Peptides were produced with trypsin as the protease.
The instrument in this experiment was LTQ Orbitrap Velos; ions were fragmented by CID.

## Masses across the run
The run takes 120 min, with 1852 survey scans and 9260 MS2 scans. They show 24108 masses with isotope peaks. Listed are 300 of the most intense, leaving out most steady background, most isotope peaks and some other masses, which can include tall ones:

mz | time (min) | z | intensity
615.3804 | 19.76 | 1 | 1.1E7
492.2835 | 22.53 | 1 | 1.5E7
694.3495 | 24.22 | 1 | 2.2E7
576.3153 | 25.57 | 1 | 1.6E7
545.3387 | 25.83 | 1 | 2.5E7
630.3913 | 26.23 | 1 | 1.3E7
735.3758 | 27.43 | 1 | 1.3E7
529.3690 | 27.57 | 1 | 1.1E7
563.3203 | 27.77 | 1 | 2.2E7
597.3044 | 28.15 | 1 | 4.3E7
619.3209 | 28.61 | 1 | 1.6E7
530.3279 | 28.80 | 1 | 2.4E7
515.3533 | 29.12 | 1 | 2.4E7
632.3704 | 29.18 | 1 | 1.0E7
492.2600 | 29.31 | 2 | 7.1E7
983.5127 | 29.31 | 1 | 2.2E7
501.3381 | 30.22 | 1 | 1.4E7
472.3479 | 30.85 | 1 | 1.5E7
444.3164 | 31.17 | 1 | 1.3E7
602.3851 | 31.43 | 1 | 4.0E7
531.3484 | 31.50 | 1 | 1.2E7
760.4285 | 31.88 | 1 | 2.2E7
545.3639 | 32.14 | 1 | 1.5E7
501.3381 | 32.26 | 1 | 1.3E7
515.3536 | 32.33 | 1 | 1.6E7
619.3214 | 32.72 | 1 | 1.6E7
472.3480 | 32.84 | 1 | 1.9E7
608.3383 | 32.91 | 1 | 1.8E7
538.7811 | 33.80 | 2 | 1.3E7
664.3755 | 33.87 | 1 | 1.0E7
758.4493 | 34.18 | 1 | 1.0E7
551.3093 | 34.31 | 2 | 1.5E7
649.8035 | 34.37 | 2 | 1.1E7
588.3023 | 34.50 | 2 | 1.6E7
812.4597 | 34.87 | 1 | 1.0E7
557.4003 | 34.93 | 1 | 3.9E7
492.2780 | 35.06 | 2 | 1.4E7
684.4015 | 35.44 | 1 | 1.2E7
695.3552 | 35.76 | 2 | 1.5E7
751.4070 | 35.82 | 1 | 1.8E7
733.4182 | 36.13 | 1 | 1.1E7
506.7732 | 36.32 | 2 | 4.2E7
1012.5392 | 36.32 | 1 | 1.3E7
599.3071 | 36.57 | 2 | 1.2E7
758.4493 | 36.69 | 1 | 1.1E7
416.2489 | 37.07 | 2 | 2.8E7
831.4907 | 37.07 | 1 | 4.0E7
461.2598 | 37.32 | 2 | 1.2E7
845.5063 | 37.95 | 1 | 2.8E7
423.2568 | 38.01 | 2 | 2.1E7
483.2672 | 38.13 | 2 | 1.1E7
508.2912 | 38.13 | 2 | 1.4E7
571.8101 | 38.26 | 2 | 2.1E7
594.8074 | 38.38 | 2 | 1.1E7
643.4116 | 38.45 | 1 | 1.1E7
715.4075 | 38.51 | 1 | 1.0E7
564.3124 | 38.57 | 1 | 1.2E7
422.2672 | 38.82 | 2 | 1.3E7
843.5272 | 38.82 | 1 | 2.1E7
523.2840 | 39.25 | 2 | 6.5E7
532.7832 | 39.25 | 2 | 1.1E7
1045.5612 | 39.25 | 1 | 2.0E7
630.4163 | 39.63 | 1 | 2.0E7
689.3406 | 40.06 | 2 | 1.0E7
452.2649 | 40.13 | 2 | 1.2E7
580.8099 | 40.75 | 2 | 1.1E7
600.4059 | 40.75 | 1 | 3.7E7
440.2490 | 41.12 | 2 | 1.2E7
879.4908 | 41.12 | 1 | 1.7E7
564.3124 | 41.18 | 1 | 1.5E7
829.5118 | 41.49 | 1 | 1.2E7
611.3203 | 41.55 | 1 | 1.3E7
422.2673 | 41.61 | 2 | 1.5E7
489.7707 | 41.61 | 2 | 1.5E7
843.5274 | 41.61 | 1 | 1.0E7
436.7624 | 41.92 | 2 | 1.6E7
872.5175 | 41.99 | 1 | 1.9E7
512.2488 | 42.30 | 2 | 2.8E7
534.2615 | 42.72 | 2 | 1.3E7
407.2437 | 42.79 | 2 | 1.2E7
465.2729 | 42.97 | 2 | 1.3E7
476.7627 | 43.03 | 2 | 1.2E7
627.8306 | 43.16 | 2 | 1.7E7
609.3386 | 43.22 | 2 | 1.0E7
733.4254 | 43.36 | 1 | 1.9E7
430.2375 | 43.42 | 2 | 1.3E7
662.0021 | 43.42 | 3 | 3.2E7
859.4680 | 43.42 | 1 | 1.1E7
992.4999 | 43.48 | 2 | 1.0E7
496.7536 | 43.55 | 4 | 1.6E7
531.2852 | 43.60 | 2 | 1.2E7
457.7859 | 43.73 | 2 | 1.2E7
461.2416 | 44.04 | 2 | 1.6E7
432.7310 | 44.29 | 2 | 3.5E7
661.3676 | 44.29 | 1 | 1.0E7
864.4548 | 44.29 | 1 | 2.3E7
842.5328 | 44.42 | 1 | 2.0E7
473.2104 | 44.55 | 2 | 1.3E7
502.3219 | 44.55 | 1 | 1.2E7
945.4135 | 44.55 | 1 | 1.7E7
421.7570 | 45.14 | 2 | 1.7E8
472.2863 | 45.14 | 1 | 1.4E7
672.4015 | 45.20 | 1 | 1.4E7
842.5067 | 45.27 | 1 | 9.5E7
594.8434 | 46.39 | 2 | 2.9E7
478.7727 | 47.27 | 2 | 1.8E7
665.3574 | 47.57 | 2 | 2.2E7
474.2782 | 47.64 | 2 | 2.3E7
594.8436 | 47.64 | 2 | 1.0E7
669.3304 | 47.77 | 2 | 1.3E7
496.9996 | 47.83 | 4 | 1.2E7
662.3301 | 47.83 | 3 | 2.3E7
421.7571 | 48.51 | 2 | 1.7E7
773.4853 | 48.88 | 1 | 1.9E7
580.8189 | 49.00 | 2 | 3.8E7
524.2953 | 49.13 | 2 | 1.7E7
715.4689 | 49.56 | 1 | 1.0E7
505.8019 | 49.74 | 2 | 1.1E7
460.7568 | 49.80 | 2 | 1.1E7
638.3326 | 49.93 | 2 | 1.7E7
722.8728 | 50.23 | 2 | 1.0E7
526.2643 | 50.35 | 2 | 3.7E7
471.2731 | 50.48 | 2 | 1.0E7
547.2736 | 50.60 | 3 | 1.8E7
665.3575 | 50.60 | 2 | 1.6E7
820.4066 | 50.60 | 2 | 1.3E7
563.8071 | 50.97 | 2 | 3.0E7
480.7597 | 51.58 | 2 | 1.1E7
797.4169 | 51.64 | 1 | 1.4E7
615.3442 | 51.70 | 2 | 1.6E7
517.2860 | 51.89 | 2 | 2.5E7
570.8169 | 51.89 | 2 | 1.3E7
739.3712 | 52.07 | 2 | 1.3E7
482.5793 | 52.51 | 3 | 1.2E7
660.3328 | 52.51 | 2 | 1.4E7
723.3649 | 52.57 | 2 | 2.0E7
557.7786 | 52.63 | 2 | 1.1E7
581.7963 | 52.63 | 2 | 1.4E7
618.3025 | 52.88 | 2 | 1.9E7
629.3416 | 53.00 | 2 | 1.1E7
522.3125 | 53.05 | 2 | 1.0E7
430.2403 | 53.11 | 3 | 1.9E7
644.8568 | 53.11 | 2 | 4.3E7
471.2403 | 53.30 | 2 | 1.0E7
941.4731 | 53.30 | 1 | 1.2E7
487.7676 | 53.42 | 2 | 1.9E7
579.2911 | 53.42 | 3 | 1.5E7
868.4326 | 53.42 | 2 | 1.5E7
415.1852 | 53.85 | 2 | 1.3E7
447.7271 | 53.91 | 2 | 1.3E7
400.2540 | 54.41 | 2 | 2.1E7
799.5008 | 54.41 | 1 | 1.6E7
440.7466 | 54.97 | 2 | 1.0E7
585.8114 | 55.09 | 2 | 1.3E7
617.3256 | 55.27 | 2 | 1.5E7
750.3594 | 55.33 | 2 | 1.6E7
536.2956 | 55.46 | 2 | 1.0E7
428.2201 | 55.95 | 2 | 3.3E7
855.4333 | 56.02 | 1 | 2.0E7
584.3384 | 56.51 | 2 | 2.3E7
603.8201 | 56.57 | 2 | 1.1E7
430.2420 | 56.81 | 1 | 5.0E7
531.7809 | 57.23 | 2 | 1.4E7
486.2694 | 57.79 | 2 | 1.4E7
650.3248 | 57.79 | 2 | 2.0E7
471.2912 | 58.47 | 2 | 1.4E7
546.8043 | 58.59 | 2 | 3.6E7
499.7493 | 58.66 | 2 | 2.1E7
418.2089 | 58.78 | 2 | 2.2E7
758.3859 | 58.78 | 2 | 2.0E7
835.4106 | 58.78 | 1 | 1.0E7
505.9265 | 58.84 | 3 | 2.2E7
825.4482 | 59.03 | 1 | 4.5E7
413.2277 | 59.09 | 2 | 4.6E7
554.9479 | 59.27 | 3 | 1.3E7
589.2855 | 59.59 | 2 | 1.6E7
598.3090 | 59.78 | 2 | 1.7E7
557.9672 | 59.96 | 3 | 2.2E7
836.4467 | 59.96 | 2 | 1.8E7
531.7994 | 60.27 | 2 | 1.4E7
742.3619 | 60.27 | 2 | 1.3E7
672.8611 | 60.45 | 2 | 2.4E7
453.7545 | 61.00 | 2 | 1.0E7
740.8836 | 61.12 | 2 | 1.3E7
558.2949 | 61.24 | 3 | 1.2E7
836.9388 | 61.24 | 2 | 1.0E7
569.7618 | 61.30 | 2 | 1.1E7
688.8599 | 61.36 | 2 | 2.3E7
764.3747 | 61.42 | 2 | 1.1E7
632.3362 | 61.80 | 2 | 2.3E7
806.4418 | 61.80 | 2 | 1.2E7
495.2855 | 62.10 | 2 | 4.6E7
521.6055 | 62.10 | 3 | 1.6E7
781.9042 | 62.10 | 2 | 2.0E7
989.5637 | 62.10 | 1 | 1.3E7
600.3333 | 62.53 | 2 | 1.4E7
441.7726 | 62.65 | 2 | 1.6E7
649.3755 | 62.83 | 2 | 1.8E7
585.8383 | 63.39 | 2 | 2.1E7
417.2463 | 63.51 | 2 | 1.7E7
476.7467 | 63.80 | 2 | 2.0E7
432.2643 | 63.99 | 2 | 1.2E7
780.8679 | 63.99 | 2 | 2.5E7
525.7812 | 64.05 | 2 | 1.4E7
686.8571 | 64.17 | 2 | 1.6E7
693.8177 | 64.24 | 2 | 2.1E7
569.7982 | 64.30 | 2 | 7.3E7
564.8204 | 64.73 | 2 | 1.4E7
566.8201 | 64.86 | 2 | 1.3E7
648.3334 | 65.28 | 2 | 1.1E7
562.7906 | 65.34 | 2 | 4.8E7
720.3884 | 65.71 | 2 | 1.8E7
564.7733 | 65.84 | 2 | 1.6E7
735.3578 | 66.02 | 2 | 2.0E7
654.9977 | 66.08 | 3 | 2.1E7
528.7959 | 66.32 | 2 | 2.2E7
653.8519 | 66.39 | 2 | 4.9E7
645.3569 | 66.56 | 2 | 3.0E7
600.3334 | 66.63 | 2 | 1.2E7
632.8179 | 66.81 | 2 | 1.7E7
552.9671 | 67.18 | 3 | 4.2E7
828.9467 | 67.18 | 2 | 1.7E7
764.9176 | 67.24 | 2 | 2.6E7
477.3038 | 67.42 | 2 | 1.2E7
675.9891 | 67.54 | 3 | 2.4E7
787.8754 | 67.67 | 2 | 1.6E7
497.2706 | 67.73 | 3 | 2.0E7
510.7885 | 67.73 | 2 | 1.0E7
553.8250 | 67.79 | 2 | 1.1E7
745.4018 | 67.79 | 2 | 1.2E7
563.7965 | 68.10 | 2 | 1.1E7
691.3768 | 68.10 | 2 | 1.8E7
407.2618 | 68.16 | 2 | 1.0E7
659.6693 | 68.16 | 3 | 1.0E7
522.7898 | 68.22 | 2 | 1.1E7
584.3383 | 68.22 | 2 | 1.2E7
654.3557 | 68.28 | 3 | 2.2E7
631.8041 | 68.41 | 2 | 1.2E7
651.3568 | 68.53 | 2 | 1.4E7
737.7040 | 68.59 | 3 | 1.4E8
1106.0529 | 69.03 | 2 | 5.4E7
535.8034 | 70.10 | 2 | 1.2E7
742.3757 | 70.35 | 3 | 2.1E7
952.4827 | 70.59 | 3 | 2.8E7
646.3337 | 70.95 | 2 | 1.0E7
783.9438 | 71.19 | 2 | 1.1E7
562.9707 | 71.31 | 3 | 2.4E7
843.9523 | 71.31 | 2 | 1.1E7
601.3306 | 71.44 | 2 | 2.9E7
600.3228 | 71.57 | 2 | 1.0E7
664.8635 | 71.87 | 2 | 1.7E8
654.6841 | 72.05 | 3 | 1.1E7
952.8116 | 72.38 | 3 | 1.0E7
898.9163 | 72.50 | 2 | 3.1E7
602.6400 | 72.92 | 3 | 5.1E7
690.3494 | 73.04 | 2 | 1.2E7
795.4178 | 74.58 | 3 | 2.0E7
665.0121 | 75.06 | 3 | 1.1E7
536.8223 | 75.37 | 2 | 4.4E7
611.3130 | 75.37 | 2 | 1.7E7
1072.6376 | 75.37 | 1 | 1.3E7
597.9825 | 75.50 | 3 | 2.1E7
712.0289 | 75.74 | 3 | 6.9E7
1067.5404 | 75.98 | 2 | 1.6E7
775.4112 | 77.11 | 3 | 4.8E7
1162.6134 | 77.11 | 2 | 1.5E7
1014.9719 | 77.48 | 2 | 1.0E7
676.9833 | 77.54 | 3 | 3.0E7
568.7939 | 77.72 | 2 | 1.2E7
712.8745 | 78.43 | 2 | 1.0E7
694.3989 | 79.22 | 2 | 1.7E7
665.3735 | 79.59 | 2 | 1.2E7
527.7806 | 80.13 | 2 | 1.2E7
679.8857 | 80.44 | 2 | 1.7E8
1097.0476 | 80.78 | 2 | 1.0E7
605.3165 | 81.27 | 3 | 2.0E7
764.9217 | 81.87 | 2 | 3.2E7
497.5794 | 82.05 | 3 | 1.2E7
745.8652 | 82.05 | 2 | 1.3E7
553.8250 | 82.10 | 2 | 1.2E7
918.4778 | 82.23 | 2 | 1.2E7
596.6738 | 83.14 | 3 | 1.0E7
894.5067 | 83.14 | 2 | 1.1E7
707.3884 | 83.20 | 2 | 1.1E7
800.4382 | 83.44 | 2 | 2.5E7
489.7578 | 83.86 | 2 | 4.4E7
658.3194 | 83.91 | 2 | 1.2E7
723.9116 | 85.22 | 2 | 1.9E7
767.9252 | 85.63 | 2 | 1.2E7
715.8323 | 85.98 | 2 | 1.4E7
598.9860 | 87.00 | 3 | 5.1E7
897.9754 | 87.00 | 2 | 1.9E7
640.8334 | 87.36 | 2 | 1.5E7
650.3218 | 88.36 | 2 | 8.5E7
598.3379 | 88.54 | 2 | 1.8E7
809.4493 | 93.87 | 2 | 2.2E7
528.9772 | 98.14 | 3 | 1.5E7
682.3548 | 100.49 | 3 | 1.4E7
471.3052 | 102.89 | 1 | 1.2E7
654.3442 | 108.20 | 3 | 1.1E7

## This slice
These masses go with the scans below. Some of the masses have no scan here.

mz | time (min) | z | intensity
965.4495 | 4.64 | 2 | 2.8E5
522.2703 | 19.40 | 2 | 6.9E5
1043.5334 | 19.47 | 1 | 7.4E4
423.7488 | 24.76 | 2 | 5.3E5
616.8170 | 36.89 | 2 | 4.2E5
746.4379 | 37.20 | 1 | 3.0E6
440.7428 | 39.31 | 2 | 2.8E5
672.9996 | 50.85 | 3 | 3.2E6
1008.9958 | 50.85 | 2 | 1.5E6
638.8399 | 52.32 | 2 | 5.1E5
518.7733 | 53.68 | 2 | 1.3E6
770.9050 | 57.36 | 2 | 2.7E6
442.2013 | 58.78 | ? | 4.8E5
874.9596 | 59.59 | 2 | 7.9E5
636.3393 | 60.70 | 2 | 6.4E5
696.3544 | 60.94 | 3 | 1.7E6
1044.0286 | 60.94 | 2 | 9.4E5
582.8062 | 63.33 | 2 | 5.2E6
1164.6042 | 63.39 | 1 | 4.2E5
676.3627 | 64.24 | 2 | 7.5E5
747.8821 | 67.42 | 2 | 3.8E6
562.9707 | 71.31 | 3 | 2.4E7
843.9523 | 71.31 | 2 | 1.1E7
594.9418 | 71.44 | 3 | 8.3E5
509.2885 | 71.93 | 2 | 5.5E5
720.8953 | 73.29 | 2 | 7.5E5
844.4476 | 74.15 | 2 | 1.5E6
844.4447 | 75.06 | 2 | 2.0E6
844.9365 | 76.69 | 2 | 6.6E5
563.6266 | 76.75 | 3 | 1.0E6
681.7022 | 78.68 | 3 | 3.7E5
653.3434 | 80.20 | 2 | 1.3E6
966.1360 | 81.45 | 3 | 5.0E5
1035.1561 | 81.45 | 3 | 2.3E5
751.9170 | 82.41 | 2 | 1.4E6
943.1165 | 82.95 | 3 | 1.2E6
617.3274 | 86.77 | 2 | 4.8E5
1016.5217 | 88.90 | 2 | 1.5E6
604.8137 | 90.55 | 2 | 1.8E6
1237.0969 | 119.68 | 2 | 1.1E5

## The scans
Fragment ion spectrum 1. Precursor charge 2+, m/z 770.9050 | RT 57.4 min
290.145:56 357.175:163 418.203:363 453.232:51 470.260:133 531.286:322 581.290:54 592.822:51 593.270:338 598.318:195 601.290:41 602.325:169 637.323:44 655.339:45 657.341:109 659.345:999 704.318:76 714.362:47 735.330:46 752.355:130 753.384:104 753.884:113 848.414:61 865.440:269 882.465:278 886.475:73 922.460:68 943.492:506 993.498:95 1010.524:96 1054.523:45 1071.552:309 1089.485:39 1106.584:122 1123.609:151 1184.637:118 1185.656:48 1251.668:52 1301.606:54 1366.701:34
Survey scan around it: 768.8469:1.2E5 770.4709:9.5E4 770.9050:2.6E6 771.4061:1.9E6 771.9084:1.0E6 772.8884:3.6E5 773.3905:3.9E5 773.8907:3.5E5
Annotated peaks: 290.145 = y2, 418.203 = y3, 531.286 = y4, 602.325 = y5, 659.345 = y6, 886.475 = y8, 943.492 = y9, 1071.552 = y10, 1184.637 = y11, 592.822 = y11++, 657.341 = y12++, 714.362 = y13++, 357.175 = b3, 470.260 = b4, 598.318 = b5, 655.339 = b6, 882.465 = b8, 1010.524 = b10, 1123.609 = b11, 1251.668 = b12, 1366.701 = b13, 1054.523 = y10-NH3, 453.232 = b4-NH3, 581.290 = b5-NH3, 637.323 = b6-H2O, 752.355 = b7-NH3, 865.440 = b8-NH3, 922.460 = b9-NH3, 993.498 = b10-NH3, 1106.584 = b11-NH3
ID: INELQGNIGAIQDR (confident, 99%)

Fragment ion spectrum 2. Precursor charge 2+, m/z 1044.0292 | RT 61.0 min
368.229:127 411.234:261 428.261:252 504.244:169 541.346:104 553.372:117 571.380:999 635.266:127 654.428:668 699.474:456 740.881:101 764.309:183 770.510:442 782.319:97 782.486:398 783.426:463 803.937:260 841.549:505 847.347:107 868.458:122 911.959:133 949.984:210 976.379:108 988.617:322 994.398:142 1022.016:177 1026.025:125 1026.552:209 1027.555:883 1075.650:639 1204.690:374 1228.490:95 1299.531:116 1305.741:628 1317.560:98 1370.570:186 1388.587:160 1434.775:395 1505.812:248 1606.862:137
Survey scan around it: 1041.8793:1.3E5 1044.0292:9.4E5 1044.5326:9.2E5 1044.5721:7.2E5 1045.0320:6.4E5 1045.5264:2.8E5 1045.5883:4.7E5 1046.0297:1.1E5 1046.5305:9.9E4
Annotated peaks: 571.380 = y5, 699.474 = y6, 770.510 = y7, 841.549 = y8, 988.617 = y9, 1075.650 = y10, 1204.690 = y11, 1305.741 = y12, 1434.775 = y13, 1505.812 = y14, 1606.862 = y15, 803.937 = y15++, 868.458 = y16++, 949.984 = y17++, 782.319 = b7, 1388.587 = b13, 553.372 = y5-H2O, 635.266 = b6-H2O, 764.309 = b7-H2O, 994.398 = b9-H2O, 1228.490 = b11-H2O, 1299.531 = b12-H2O, 1370.570 = b13-H2O, 368.229 = internal AAKP
ID: TSYETAQ(+0.98)TESFAAKPTILK (confident, 99%)

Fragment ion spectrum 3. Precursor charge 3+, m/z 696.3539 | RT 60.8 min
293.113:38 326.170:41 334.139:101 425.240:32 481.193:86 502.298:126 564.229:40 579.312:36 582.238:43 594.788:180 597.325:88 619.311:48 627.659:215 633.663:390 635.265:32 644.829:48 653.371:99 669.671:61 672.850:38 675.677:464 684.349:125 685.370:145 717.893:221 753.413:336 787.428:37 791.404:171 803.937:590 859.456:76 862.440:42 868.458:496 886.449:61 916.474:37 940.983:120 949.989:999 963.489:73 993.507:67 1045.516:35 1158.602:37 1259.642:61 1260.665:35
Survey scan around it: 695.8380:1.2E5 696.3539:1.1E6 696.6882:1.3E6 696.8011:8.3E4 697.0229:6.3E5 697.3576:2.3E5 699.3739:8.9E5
The same neutral mass as scan 2, at another charge and at about the same time. Shared peaks include scan 2's y15++, y16++ and y17++.
Annotated peaks: 653.371 = y12++, 717.893 = y13++, 753.413 = y14++, 803.937 = y15++, 868.458 = y16++, 949.989 = y17++, 633.663 = y17+++, 993.507 = y18++, 481.193 = b4, 582.238 = b5, 859.456 = y16-H2O++, 940.983 = y17-H2O++, 334.139 = b3-H2O, 564.229 = b5-H2O, 635.265 = b6-H2O, 293.113 = internal YE
ID: TSYETAQ(+0.98)TESFAAKPTILK (probable, 90%)

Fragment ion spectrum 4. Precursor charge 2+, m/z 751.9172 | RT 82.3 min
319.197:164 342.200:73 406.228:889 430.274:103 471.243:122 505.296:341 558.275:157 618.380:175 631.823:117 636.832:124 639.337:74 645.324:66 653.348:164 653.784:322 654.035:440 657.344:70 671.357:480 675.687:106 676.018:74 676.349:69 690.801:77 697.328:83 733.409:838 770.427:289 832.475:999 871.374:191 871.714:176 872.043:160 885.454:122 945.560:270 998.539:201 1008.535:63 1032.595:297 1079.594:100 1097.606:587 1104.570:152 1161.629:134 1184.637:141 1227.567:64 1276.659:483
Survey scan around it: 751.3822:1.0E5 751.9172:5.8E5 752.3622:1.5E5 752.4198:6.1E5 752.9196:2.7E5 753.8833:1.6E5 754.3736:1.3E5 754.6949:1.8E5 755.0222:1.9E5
Annotated peaks: 319.197 = y3, 406.228 = y4, 505.296 = y5, 618.380 = y6, 733.409 = y7, 832.475 = y8, 945.560 = y9, 1032.595 = y10, 1161.629 = y11, 1276.659 = y12, 342.200 = b3, 471.243 = b4, 558.275 = b5, 671.357 = b6, 770.427 = b7, 885.454 = b8, 998.539 = b9, 1097.606 = b10, 1184.637 = b11, 653.348 = b6-H2O, 1079.594 = b10-H2O
ID: ILDQ(+0.98)SLVDIVSTAK (confident, 99%)

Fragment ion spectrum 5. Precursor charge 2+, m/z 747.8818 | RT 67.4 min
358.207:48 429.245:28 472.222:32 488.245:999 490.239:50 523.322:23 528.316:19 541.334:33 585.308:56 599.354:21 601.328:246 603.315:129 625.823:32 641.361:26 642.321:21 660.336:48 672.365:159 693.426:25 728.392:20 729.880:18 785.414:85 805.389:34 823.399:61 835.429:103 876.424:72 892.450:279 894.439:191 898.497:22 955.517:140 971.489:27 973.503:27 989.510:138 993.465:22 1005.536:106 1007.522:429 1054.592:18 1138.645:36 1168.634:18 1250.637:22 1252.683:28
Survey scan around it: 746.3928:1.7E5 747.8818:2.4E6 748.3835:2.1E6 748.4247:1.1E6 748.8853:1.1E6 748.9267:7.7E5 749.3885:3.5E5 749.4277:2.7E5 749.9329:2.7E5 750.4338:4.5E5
Annotated peaks: 488.245 = y4, 601.328 = y5, 672.365 = y6, 835.429 = y7, 892.450 = y8, 1005.536 = y9, 1250.637 = y12, 625.823 = y12++, 603.315 = b6, 660.336 = b7, 823.399 = b8, 894.439 = b9, 1007.522 = b10, 472.222 = b5-H2O, 585.308 = b6-H2O, 642.321 = b7-H2O, 805.389 = b8-H2O, 876.424 = b9-H2O, 989.510 = b10-H2O
ID: MLSSAIGYAIPTDR (confident, 99%)

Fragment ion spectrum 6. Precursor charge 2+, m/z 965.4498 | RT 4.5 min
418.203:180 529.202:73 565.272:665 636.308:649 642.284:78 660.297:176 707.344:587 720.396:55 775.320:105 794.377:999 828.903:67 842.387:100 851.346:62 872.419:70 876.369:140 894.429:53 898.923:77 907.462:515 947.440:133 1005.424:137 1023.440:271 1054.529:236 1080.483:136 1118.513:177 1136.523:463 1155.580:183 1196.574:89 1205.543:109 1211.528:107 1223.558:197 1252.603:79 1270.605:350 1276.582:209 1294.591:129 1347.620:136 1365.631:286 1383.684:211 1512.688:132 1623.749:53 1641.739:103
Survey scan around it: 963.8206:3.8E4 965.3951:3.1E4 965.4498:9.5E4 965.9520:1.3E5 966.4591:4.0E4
Annotated peaks: 418.203 = y4, 565.272 = y5, 636.308 = y6, 707.344 = y7, 794.377 = y8, 907.462 = y9, 1054.529 = y10, 1155.580 = y11, 1270.605 = y12, 1383.684 = y13, 828.903 = y15++, 872.419 = y16++, 660.297 = b6, 775.320 = b7, 876.369 = b8, 1023.440 = b9, 1136.523 = b10, 1223.558 = b11, 1294.591 = b12, 1365.631 = b13, 1512.688 = b14, 1641.739 = b15, 1252.603 = y12-H2O, 898.923 = y17-H2O++, 529.202 = b5-H2O, 642.284 = b6-H2O, 1005.424 = b9-H2O, 1118.513 = b10-H2O, 1205.543 = b11-H2O, 1276.582 = b12-H2O, 1347.620 = b13-H2O
ID: DASSWLDTFLSAAFEGGR (confident, 99%)

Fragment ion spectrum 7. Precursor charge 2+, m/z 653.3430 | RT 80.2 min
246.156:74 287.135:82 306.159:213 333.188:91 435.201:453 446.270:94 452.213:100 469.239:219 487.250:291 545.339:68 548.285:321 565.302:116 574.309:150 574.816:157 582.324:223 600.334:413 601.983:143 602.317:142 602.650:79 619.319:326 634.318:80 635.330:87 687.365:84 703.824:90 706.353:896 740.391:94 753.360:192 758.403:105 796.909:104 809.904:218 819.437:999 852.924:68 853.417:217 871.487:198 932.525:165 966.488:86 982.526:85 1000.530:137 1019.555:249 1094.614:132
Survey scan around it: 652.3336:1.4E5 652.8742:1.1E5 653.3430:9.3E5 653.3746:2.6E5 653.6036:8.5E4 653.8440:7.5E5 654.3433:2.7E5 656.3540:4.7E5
Annotated peaks: 306.159 = y2, 435.201 = y3, 548.285 = y4, 619.319 = y5, 706.353 = y6, 819.437 = y7, 932.525 = y8, 1019.555 = y9, 574.309 = y10++, 287.135 = b3, 487.250 = b5, 600.334 = b6, 687.365 = b7, 758.403 = b8, 871.487 = b9, 1000.530 = b10, 565.302 = y10-H2O++, 469.239 = b5-H2O, 582.324 = b6-H2O, 740.391 = b8-H2O, 982.526 = b10-H2O, 574.816 = y10++ M+1
ID: TGQSLLSALEMR (confident, 99%)

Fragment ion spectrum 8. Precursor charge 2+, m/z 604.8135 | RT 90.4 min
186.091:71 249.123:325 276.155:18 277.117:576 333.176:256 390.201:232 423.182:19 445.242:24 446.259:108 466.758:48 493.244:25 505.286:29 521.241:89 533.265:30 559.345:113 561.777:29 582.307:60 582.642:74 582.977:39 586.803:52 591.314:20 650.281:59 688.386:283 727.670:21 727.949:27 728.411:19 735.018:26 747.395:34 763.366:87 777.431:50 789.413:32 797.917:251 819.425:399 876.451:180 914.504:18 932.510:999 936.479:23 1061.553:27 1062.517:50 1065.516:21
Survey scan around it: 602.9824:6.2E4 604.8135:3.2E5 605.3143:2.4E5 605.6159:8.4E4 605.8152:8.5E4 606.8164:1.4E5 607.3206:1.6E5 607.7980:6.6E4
Annotated peaks: 276.155 = y2, 333.176 = y3, 446.259 = y4, 559.345 = y5, 688.386 = y6, 819.425 = y7, 932.510 = y8, 466.758 = y8++, 1061.553 = y9, 277.117 = b2, 390.201 = b3, 521.241 = b4, 650.281 = b5, 763.366 = b6, 876.451 = b7, 1062.517 = b9, 914.504 = y8-H2O, 249.123 = a2, 493.244 = a4
ID: FELMELIGEK (confident, 99%)

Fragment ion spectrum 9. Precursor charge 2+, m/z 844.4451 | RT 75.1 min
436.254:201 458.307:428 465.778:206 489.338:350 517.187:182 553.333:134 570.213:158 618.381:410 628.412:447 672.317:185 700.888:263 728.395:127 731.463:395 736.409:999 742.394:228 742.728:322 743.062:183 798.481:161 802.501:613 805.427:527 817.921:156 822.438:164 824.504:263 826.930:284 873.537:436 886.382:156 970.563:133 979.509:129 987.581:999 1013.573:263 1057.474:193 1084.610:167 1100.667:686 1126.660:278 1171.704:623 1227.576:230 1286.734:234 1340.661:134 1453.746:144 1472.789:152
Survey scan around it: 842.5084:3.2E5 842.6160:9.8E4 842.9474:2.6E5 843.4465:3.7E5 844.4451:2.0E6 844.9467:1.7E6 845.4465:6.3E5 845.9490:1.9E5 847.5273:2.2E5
Annotated peaks: 489.338 = y4, 618.381 = y5, 731.463 = y6, 802.501 = y7, 873.537 = y8, 987.581 = y9, 1100.667 = y10, 1171.704 = y11, 1286.734 = y12, 700.888 = y13++, 736.409 = y14++, 517.187 = b5, 886.382 = b9, 970.563 = y9-NH3, 570.213 = b6-H2O
ID: SQ(+0.98)ANDALNAALETIKK (confident, 98%)

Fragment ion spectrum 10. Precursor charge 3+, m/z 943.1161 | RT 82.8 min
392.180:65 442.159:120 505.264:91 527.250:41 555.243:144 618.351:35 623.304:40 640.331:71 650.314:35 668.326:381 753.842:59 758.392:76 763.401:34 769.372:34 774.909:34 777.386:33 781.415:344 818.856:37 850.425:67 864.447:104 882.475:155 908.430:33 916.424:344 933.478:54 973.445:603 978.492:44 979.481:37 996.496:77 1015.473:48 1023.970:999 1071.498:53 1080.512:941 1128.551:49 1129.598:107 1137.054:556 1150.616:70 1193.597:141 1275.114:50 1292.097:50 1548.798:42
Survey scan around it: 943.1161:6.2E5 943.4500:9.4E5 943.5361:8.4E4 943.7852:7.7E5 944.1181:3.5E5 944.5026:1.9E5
Annotated peaks: 753.842 = y14++, 916.424 = y17++, 973.445 = y18++, 1023.970 = y19++, 1080.512 = y20++, 1137.054 = y21++, 1193.597 = y22++, 850.425 = y23+++, 442.159 = b3, 555.243 = b4, 668.326 = b5, 781.415 = b6, 996.496 = b8, 1071.498 = y20-H2O++, 650.314 = b5-H2O, 763.401 = b6-H2O, 864.447 = b7-H2O, 978.492 = b8-H2O, 979.481 = b8-NH3, 908.430 = b16-NH3++, 527.250 = a4, 640.331 = a5, 392.180 = internal DYL, 505.264 = internal DYLL
ID: YDYLLITNPVEGDHTTITGFSEDAR (probable, 90%)

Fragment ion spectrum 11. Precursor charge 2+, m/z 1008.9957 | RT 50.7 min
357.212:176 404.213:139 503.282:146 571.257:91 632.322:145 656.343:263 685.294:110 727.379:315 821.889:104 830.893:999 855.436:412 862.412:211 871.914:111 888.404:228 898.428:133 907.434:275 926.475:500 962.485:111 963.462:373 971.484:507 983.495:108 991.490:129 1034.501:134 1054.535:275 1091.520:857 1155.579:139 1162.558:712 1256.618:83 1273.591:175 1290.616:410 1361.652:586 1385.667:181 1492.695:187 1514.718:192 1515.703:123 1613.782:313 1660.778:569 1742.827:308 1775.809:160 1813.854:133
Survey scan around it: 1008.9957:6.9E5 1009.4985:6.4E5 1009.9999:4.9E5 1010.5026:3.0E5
Annotated peaks: 404.213 = y4, 503.282 = y5, 632.322 = y6, 862.412 = y8, 963.462 = y9, 1034.501 = y10, 1091.520 = y11, 1162.558 = y12, 1290.616 = y13, 1361.652 = y14, 1492.695 = y15, 1660.778 = y17, 830.893 = y17++, 1775.809 = y18, 888.404 = y18++, 357.212 = b3, 656.343 = b6, 727.379 = b7, 855.436 = b8, 926.475 = b9, 983.495 = b10, 1054.535 = b11, 1155.579 = b12, 1256.618 = b13, 1385.667 = b14, 1514.718 = b15, 1613.782 = b16, 1742.827 = b17, 871.914 = b17++, 1813.854 = b18, 907.434 = b18++, 971.484 = b19++, 1273.591 = y13-NH3, 821.889 = y17-H2O++, 898.428 = b18-H2O++, 962.485 = b19-H2O++
ID: LKDPAMAQAGATTEEVEAKG (confident, 99%)

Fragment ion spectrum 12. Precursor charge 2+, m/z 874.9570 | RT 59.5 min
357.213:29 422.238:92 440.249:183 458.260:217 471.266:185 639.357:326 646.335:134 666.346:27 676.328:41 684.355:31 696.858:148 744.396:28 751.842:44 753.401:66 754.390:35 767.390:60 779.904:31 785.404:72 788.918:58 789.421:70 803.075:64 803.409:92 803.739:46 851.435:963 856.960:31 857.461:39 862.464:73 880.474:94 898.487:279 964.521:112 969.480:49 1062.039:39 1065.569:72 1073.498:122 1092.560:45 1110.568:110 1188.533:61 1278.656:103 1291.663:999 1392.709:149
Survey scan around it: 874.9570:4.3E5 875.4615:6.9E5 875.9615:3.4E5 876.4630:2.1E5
Annotated peaks: 471.266 = y4, 639.357 = y6, 754.390 = y7, 851.435 = y8, 964.521 = y9, 1065.569 = y10, 1291.663 = y12, 646.335 = y12++, 1392.709 = y13, 696.858 = y13++, 753.401 = y14++, 788.918 = y15++, 357.213 = b4, 458.260 = b5, 684.355 = b7, 785.404 = b8, 898.487 = b9, 1110.568 = b11, 1278.656 = b13, 744.396 = y14-H2O++, 440.249 = b5-H2O, 666.346 = b7-H2O, 767.390 = b8-H2O, 880.474 = b9-H2O, 1092.560 = b11-H2O, 789.421 = y15++ M+1
ID: TAALTPETLPDPAPQAR (confident, 99%)

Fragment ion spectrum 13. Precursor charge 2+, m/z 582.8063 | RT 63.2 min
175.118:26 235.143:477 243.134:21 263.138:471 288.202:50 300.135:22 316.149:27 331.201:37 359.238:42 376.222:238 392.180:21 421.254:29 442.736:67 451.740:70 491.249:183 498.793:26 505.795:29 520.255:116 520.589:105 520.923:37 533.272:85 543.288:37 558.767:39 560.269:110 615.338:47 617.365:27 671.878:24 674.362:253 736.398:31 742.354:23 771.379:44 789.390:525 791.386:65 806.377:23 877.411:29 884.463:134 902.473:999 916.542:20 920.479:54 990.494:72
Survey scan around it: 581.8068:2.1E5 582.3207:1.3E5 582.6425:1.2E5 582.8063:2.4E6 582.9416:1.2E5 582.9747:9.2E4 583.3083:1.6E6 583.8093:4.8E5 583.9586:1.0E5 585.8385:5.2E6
Annotated peaks: 175.118 = y1, 288.202 = y2, 359.238 = y3, 674.362 = y6, 789.390 = y7, 902.473 = y8, 451.740 = y8++, 533.272 = y9++, 263.138 = b2, 376.222 = b3, 491.249 = b4, 806.377 = b7, 877.411 = b8, 990.494 = b9, 771.379 = y7-H2O, 884.463 = y8-H2O, 442.736 = y8-H2O++, 560.269 = b5-H2O, 235.143 = a2, 300.135 = internal PMA, 316.149 = internal LDS, 392.180 = internal YLD
ID: VYLDSPMAIR (confident, 99%)

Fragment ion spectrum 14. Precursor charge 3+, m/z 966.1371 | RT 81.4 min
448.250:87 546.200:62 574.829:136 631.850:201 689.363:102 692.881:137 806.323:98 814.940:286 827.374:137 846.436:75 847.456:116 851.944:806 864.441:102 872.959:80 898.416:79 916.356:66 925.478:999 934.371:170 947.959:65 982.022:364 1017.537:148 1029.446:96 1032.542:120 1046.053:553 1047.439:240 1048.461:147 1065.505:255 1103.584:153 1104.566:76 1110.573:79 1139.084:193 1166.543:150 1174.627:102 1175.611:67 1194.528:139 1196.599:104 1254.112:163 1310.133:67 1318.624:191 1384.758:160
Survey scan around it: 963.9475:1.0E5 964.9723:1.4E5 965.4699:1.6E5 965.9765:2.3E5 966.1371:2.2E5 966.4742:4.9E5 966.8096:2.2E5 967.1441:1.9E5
Annotated peaks: 574.829 = y10++, 631.850 = y11++, 689.363 = y12++, 851.944 = y15++, 925.478 = y16++, 982.022 = y17++, 1017.537 = y18++, 1046.053 = y19++, 1110.573 = y20++, 1139.084 = y21++, 1196.599 = y22++, 1254.112 = y23++, 1318.624 = y24++, 806.323 = b7, 934.371 = b9, 1194.528 = b11, 916.356 = b9-H2O, 1029.446 = b10-H2O
ID: FLEDDGEGAIFPLDDNPPQDRPVLAR (confident, 99%)

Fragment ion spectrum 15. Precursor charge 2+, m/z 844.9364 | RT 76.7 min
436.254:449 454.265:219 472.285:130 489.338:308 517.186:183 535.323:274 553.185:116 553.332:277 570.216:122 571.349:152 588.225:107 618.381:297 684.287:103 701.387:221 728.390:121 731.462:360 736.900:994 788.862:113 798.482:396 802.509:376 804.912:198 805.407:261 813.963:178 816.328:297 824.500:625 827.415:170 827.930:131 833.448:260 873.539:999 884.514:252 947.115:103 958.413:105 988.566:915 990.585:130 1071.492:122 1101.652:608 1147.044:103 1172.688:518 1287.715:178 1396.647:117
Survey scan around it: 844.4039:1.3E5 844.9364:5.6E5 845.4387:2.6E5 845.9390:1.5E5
Compared with scan 9, this peptide measures about 0.98 Da heavier. The peaks in common include that scan's b5, y4, y5, y6, y7 and y8. Moved by the same mass, divided by the ion's charge: that scan's y9 to 988.566, y10 to 1101.652, y11 to 1172.688, y12 to 1287.715, y13++ to 701.387.
Annotated peaks: 489.338 = y4, 618.381 = y5, 731.462 = y6, 802.509 = y7, 873.539 = y8, 988.566 = y9, 1101.652 = y10, 1172.688 = y11, 1287.715 = y12, 701.387 = y13++, 736.900 = y14++, 517.186 = b5, 588.225 = b6, 816.328 = b8, 958.413 = b10, 1071.492 = b11, 728.390 = y14-NH3++, 570.216 = b6-H2O, 684.287 = b7-NH3, 1396.647 = b14-H2O
ID: SQ(+0.98)ANDALN(+0.98)AALETIKK (confident, 98%)

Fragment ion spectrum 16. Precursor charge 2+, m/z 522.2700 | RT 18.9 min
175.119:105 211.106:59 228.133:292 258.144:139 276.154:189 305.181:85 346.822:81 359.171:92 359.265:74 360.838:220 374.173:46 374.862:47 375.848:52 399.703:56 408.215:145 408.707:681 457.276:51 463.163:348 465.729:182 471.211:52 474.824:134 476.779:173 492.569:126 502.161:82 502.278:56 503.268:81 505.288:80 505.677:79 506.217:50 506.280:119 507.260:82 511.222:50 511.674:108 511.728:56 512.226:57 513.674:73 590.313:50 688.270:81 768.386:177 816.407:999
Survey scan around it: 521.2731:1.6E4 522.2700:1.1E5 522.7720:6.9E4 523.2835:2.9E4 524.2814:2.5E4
Annotated peaks: 276.154 = y2, 590.313 = y5, 816.407 = y7, 408.707 = y7++, 465.729 = y8++, 228.133 = b2, 768.386 = b7, 258.144 = y2-H2O, 399.703 = y7-H2O++, 211.106 = b2-NH3
ID: INPQ(+0.98)GKEEK (probable, 95%)

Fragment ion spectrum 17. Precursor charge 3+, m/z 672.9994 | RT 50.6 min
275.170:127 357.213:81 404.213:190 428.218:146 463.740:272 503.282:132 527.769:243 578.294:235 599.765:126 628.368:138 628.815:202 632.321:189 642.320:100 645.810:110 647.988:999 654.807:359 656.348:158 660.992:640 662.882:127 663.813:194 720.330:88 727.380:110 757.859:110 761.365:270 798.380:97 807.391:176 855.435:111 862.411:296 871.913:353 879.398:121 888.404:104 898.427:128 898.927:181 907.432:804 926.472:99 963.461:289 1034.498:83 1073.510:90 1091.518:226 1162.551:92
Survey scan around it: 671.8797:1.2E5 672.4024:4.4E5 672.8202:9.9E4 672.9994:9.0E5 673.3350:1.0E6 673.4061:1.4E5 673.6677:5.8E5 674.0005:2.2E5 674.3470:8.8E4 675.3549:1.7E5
The same neutral mass as scan 11, in a different charge state and at about the same time. The peaks in common include scan 11's y5, y6, y8, y9, y10, y11, y12 and y18++.
Annotated peaks: 275.170 = y3, 404.213 = y4, 503.282 = y5, 632.321 = y6, 761.365 = y7, 862.411 = y8, 963.461 = y9, 1034.498 = y10, 1091.518 = y11, 1162.551 = y12, 645.810 = y13++, 888.404 = y18++, 357.213 = b3, 656.348 = b6, 727.380 = b7, 855.435 = b8, 428.218 = b8++, 926.472 = b9, 463.740 = b9++, 527.769 = b11++, 578.294 = b12++, 628.815 = b13++, 757.859 = b15++, 807.391 = b16++, 871.913 = b17++, 907.432 = b18++, 1073.510 = y11-H2O, 879.398 = y18-H2O++, 798.380 = b16-H2O++, 898.427 = b18-H2O++, 898.927 = b18-NH3++
ID: LKDPAMAQAGATTEEVEAKG (confident, 99%)

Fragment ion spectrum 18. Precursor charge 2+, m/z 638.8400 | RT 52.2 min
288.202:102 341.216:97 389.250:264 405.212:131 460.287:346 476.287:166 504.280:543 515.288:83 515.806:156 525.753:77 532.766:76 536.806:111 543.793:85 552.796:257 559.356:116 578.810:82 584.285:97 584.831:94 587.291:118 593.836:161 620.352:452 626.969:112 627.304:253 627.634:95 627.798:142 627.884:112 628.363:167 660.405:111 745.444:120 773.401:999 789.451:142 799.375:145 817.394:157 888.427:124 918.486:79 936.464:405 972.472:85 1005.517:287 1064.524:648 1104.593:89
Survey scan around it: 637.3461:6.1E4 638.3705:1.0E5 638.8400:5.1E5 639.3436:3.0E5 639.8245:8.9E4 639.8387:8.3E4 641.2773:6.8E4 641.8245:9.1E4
Annotated peaks: 288.202 = y2, 389.250 = y3, 460.287 = y4, 559.356 = y5, 660.405 = y6, 789.451 = y7, 918.486 = y8, 1005.517 = y9, 1104.593 = y10, 552.796 = y10++, 817.394 = b8, 888.427 = b9, 543.793 = y10-H2O++, 799.375 = b8-H2O
ID: TAVSEETVATLR (confident, 99%)

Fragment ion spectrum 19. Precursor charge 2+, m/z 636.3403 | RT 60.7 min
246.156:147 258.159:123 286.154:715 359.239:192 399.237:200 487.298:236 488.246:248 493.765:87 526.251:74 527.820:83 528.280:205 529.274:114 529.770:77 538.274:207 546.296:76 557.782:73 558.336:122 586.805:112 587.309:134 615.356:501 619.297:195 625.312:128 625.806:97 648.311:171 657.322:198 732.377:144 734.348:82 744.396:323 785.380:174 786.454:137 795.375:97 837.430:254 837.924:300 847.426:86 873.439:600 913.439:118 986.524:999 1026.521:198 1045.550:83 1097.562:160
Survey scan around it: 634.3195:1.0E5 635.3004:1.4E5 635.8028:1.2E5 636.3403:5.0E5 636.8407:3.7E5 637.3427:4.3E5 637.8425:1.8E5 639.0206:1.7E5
Annotated peaks: 246.156 = y2, 359.239 = y3, 487.298 = y4, 558.336 = y5, 615.356 = y6, 744.396 = y7, 873.439 = y8, 986.524 = y9, 493.765 = y9++, 586.805 = y10++, 286.154 = b2, 399.237 = b3, 528.280 = b4, 657.322 = b5, 785.380 = b7, 913.439 = b8, 1026.521 = b9, 1097.562 = b10, 258.159 = a2, 587.309 = y10++ M+1
ID: VWIEEGAQIAR (confident, 99%)

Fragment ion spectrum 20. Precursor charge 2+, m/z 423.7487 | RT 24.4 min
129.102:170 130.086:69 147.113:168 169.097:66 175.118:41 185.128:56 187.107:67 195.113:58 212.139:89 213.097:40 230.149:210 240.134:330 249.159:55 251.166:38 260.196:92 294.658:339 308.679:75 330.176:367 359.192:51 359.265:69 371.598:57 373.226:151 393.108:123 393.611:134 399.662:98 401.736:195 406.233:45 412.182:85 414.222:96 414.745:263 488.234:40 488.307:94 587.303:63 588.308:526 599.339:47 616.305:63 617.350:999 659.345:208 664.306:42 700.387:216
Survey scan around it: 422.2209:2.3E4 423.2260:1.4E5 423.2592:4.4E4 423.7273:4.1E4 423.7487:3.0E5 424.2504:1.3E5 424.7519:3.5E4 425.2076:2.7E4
Annotated peaks: none made
ID: unidentified

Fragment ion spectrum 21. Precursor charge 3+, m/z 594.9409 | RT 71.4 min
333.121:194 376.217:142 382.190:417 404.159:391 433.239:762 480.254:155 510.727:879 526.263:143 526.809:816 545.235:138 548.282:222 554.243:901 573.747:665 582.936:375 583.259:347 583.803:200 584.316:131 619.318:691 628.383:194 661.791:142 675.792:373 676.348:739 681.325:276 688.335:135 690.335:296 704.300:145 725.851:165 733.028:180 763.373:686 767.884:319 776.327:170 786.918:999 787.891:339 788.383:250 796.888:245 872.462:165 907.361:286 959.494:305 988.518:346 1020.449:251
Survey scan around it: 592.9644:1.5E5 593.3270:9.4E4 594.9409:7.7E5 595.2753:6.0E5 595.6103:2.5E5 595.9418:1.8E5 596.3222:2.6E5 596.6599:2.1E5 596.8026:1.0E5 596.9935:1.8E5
Annotated peaks: none made
ID: none found

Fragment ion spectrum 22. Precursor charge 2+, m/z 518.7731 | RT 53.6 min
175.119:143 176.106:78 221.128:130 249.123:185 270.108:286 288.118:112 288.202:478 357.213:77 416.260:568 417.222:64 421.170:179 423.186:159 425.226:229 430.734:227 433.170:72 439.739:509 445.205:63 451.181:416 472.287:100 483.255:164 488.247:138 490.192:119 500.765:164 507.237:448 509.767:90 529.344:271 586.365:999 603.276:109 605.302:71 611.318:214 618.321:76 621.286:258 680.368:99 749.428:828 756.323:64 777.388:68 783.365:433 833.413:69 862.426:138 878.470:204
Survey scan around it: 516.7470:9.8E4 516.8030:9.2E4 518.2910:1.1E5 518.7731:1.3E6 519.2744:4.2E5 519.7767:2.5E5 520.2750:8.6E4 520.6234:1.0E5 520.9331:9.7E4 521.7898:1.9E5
Annotated peaks: 175.119 = y1, 288.202 = y2, 416.260 = y3, 529.344 = y4, 586.365 = y5, 749.428 = y6, 878.470 = y7, 439.739 = y7++, 483.255 = y8++, 288.118 = b3, 451.181 = b4, 621.286 = b6, 862.426 = b8, 430.734 = y7-H2O++, 270.108 = b3-H2O, 433.170 = b4-H2O, 490.192 = b5-H2O, 603.276 = b6-H2O, 423.186 = a4, 509.767 = precursor-H2O++
ID: ASEYGLQLR (confident, 99%)

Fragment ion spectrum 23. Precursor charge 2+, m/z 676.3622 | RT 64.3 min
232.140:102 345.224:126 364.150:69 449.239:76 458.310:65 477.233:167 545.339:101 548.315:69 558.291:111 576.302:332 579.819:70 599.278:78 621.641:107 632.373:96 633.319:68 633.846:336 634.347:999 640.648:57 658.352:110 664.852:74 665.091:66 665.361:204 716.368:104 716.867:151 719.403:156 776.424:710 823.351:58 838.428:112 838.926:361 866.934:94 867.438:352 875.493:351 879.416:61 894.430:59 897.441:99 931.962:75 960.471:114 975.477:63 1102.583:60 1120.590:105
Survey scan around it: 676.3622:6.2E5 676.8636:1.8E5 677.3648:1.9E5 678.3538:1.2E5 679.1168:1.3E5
Annotated peaks: 232.140 = y2, 345.224 = y3, 458.310 = y4, 545.339 = y5, 632.373 = y6, 719.403 = y7, 776.424 = y8, 875.493 = y9, 364.150 = b3, 477.233 = b4, 576.302 = b5, 633.319 = b6, 1120.590 = b11, 558.291 = b5-H2O, 1102.583 = b11-H2O, 449.239 = a4
ID: FSEIVGSSSIIGR (confident, 99%)

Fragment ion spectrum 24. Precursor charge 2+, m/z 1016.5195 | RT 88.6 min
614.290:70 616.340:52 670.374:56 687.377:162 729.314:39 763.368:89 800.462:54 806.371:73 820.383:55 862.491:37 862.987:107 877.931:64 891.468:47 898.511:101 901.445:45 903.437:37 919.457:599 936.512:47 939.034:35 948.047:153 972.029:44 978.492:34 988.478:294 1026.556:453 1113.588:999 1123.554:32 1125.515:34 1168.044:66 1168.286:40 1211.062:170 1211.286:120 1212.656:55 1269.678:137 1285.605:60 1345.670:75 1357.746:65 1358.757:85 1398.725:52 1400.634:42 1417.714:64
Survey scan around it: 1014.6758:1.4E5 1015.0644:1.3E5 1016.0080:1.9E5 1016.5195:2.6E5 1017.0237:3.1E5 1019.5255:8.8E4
Annotated peaks: 616.340 = y5, 687.377 = y6, 800.462 = y7, 1026.556 = y9, 1113.588 = y10, 1212.656 = y11, 1269.678 = y12, 1398.725 = y13, 903.437 = y16++, 763.368 = b6, 820.383 = b7, 919.457 = b8, 1345.670 = b12, 901.445 = b8-H2O, 988.478 = b9-H2O, 891.468 = a8
ID: IIFEMEGVSPEIAQEALR (confident, 99%)

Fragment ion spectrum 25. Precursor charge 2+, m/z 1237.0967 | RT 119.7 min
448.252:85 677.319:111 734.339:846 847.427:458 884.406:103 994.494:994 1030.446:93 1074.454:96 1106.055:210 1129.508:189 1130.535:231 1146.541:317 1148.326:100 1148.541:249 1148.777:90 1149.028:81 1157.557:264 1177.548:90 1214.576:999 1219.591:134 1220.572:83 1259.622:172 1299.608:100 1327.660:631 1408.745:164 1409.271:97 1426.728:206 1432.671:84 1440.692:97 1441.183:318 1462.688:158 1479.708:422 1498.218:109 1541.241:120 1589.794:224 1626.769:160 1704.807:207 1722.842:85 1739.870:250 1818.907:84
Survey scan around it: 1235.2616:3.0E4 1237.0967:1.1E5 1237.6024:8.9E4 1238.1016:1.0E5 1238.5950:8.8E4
Annotated peaks: 448.252 = y4, 677.319 = y6, 734.339 = y7, 847.427 = y8, 994.494 = y9, 1157.557 = y10, 1214.576 = y11, 1327.660 = y12, 1426.728 = y13, 1589.794 = y14, 1704.807 = y15, 1130.535 = y21++, 884.406 = b9, 1146.541 = b11, 1259.622 = b12, 1479.708 = b14, 1626.769 = b15, 1739.870 = b16, 1030.446 = b10-NH3, 1129.508 = b11-NH3, 1299.608 = b13-NH3, 1462.688 = b14-NH3, 1722.842 = b16-NH3
ID: NVGEANALN(+0.98)YVLGYFIGNDVSSR (probable, 90%); alternatively NVGEAN(+0.98)ALNYVLGYFIGNDVSSR (unlikely, 5%)
Too few site-determining ions to place the modification firmly.

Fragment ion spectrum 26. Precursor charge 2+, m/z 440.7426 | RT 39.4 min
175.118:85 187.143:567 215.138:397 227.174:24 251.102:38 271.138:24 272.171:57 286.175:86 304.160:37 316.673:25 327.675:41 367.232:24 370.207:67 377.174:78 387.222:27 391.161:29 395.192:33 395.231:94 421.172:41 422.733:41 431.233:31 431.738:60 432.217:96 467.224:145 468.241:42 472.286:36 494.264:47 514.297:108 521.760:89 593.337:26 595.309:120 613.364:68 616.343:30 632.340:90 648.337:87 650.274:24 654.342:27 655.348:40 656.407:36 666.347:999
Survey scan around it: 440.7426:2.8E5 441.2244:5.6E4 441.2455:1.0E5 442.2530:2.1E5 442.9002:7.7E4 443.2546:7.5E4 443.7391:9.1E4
Annotated peaks: 494.264 = y4, 595.309 = y5, 666.347 = y6, 215.138 = b2, 286.175 = b3, 387.222 = b4, 648.337 = y6-H2O, 187.143 = a2, 431.738 = precursor-H2O++
ID: TLATSLM(+15.99)K (probable, 90%)

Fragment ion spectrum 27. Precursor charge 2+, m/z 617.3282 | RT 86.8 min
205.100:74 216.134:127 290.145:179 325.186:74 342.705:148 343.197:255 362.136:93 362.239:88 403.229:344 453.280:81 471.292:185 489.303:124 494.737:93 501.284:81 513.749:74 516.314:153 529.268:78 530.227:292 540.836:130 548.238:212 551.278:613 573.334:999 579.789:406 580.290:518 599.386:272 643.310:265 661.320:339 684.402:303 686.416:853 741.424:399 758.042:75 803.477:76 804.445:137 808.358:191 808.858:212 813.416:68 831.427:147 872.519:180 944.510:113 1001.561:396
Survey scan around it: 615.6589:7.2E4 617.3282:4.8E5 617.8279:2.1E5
Annotated peaks: 290.145 = y2, 403.229 = y3, 516.314 = y4, 573.334 = y5, 686.416 = y6, 872.519 = y8, 1001.561 = y9, 501.284 = y9++, 362.136 = b3, 548.238 = b5, 661.320 = b6, 831.427 = b8, 944.510 = b9, 530.227 = b5-H2O, 643.310 = b6-H2O, 813.416 = b8-H2O, 205.100 = a2
ID: TMESVLGLLDR (confident, 99%)

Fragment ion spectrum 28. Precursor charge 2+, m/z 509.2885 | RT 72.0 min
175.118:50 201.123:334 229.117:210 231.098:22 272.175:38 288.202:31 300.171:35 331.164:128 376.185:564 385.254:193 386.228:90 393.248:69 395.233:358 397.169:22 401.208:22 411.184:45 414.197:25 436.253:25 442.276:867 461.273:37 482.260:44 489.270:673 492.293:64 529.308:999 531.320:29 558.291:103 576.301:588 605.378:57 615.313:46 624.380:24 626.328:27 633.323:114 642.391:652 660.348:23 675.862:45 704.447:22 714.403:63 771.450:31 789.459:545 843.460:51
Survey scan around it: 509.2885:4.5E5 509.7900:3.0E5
Annotated peaks: 175.118 = y1, 288.202 = y2, 385.254 = y3, 442.276 = y4, 529.308 = y5, 642.391 = y6, 789.459 = y7, 395.233 = y7++, 229.117 = b2, 376.185 = b3, 489.270 = b4, 576.301 = b5, 633.323 = b6, 843.460 = b8, 624.380 = y6-H2O, 771.450 = y7-H2O, 386.228 = y7-H2O++, 558.291 = b5-H2O, 615.313 = b6-H2O, 201.123 = a2, 461.273 = a4
ID: DLFLSGPIR (confident, 99%)

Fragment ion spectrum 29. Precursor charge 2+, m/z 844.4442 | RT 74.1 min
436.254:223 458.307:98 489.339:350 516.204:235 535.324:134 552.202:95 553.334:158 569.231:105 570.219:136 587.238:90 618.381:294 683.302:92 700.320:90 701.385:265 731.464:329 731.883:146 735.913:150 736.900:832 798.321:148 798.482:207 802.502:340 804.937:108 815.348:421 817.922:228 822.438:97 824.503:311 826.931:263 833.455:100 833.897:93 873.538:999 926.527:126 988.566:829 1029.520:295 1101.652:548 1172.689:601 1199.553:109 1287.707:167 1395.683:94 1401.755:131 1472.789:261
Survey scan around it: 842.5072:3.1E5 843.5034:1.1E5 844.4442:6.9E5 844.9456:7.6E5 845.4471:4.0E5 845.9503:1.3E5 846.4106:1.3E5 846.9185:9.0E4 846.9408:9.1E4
The same precursor as scan 9. A modification may sit on another residue here, which would move the fragments between the two sites. The peaks in common include that scan's y4, y5, y6, y7 and y8.
Annotated peaks: 489.339 = y4, 618.381 = y5, 731.464 = y6, 802.502 = y7, 873.538 = y8, 988.566 = y9, 1101.652 = y10, 1172.689 = y11, 1287.707 = y12, 1401.755 = y13, 701.385 = y13++, 1472.789 = y14, 736.900 = y14++, 516.204 = b5, 587.238 = b6, 700.320 = b7, 815.348 = b8, 1199.553 = b12, 569.231 = b6-H2O, 570.219 = b6-NH3, 683.302 = b7-NH3, 798.321 = b8-NH3, 1395.683 = b14-H2O
ID: SQANDALN(+0.98)AALETIKK (confident, 99%)

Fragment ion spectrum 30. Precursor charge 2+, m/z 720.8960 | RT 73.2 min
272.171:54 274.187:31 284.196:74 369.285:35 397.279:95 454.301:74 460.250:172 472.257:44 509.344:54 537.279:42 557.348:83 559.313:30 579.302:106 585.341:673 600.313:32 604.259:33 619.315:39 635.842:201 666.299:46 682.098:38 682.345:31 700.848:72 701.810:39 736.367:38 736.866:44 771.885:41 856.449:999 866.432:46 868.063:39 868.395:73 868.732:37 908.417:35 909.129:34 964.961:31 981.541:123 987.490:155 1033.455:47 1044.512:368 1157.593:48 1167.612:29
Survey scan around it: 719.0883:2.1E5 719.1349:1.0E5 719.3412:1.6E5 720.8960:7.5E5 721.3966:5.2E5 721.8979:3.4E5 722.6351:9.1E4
Annotated peaks: 274.187 = y2, 460.250 = y4, 559.313 = y5, 856.449 = y8, 987.490 = y9, 1044.512 = y10, 1157.593 = y11, 579.302 = y11++, 635.842 = y12++, 284.196 = b3, 397.279 = b4, 454.301 = b5, 585.341 = b6, 981.541 = b10, 1167.612 = b12, 369.285 = a4, 557.348 = a6
ID: AVLLGMPEAVGEVR (confident, 99%)

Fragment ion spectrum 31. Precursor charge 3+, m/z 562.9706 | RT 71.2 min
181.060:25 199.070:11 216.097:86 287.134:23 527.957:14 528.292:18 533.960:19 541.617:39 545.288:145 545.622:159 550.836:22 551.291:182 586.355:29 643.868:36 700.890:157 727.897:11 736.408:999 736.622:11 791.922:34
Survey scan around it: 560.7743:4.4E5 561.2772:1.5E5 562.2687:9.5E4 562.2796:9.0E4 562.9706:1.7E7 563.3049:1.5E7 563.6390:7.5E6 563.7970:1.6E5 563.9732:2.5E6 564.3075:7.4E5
Annotated peaks: 550.836 = y10++, 586.355 = y11++, 643.868 = y12++, 700.890 = y13++, 736.408 = y14++, 533.960 = y15+++, 216.097 = b2, 287.134 = b3, 727.897 = y14-NH3++, 791.922 = y15-NH3++, 199.070 = b2-NH3
ID: SQANDALNAALETIKK (probable, 90%)

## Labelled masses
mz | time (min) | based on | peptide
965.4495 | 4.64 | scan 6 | DASSWLDTFLSAAFEGGR
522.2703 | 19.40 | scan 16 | INPQ(+0.98)GKEEK
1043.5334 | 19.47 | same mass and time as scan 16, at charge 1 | INPQ(+0.98)GKEEK
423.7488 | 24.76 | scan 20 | unknown
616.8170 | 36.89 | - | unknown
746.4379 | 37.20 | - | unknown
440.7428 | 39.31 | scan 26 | TLATSLM(+15.99)K
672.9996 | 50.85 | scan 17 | LKDPAMAQAGATTEEVEAKG
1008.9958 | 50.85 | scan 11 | LKDPAMAQAGATTEEVEAKG
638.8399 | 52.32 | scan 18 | TAVSEETVATLR
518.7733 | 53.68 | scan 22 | ASEYGLQLR
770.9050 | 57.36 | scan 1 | INELQGNIGAIQDR
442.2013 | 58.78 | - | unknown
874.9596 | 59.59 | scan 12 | TAALTPETLPDPAPQAR
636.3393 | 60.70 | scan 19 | VWIEEGAQIAR
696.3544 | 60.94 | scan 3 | TSYETAQ(+0.98)TESFAAKPTILK
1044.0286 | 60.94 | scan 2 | TSYETAQ(+0.98)TESFAAKPTILK
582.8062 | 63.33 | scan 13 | VYLDSPMAIR
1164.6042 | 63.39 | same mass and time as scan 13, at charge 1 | VYLDSPMAIR
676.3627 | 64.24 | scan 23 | FSEIVGSSSIIGR
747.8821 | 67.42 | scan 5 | MLSSAIGYAIPTDR
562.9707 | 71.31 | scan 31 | SQANDALNAALETIKK
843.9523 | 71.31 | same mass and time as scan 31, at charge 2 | SQANDALNAALETIKK
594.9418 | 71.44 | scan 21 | unknown
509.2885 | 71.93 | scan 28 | DLFLSGPIR
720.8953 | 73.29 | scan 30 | AVLLGMPEAVGEVR
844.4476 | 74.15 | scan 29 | SQANDALN(+0.98)AALETIKK
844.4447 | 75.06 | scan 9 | SQ(+0.98)ANDALNAALETIKK
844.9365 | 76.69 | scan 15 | SQ(+0.98)ANDALN(+0.98)AALETIKK
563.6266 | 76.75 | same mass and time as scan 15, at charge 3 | SQ(+0.98)ANDALN(+0.98)AALETIKK
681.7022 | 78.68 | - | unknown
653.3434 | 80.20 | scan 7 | TGQSLLSALEMR
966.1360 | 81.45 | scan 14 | FLEDDGEGAIFPLDDNPPQDRPVLAR
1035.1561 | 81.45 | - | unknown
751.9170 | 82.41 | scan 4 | ILDQ(+0.98)SLVDIVSTAK
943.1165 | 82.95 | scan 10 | YDYLLITNPVEGDHTTITGFSEDAR
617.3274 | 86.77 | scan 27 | TMESVLGLLDR
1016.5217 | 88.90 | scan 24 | IIFEMEGVSPEIAQEALR
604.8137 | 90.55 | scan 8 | FELMELIGEK
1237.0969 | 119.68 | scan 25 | NVGEANALN(+0.98)YVLGYFIGNDVSSR (site uncertain)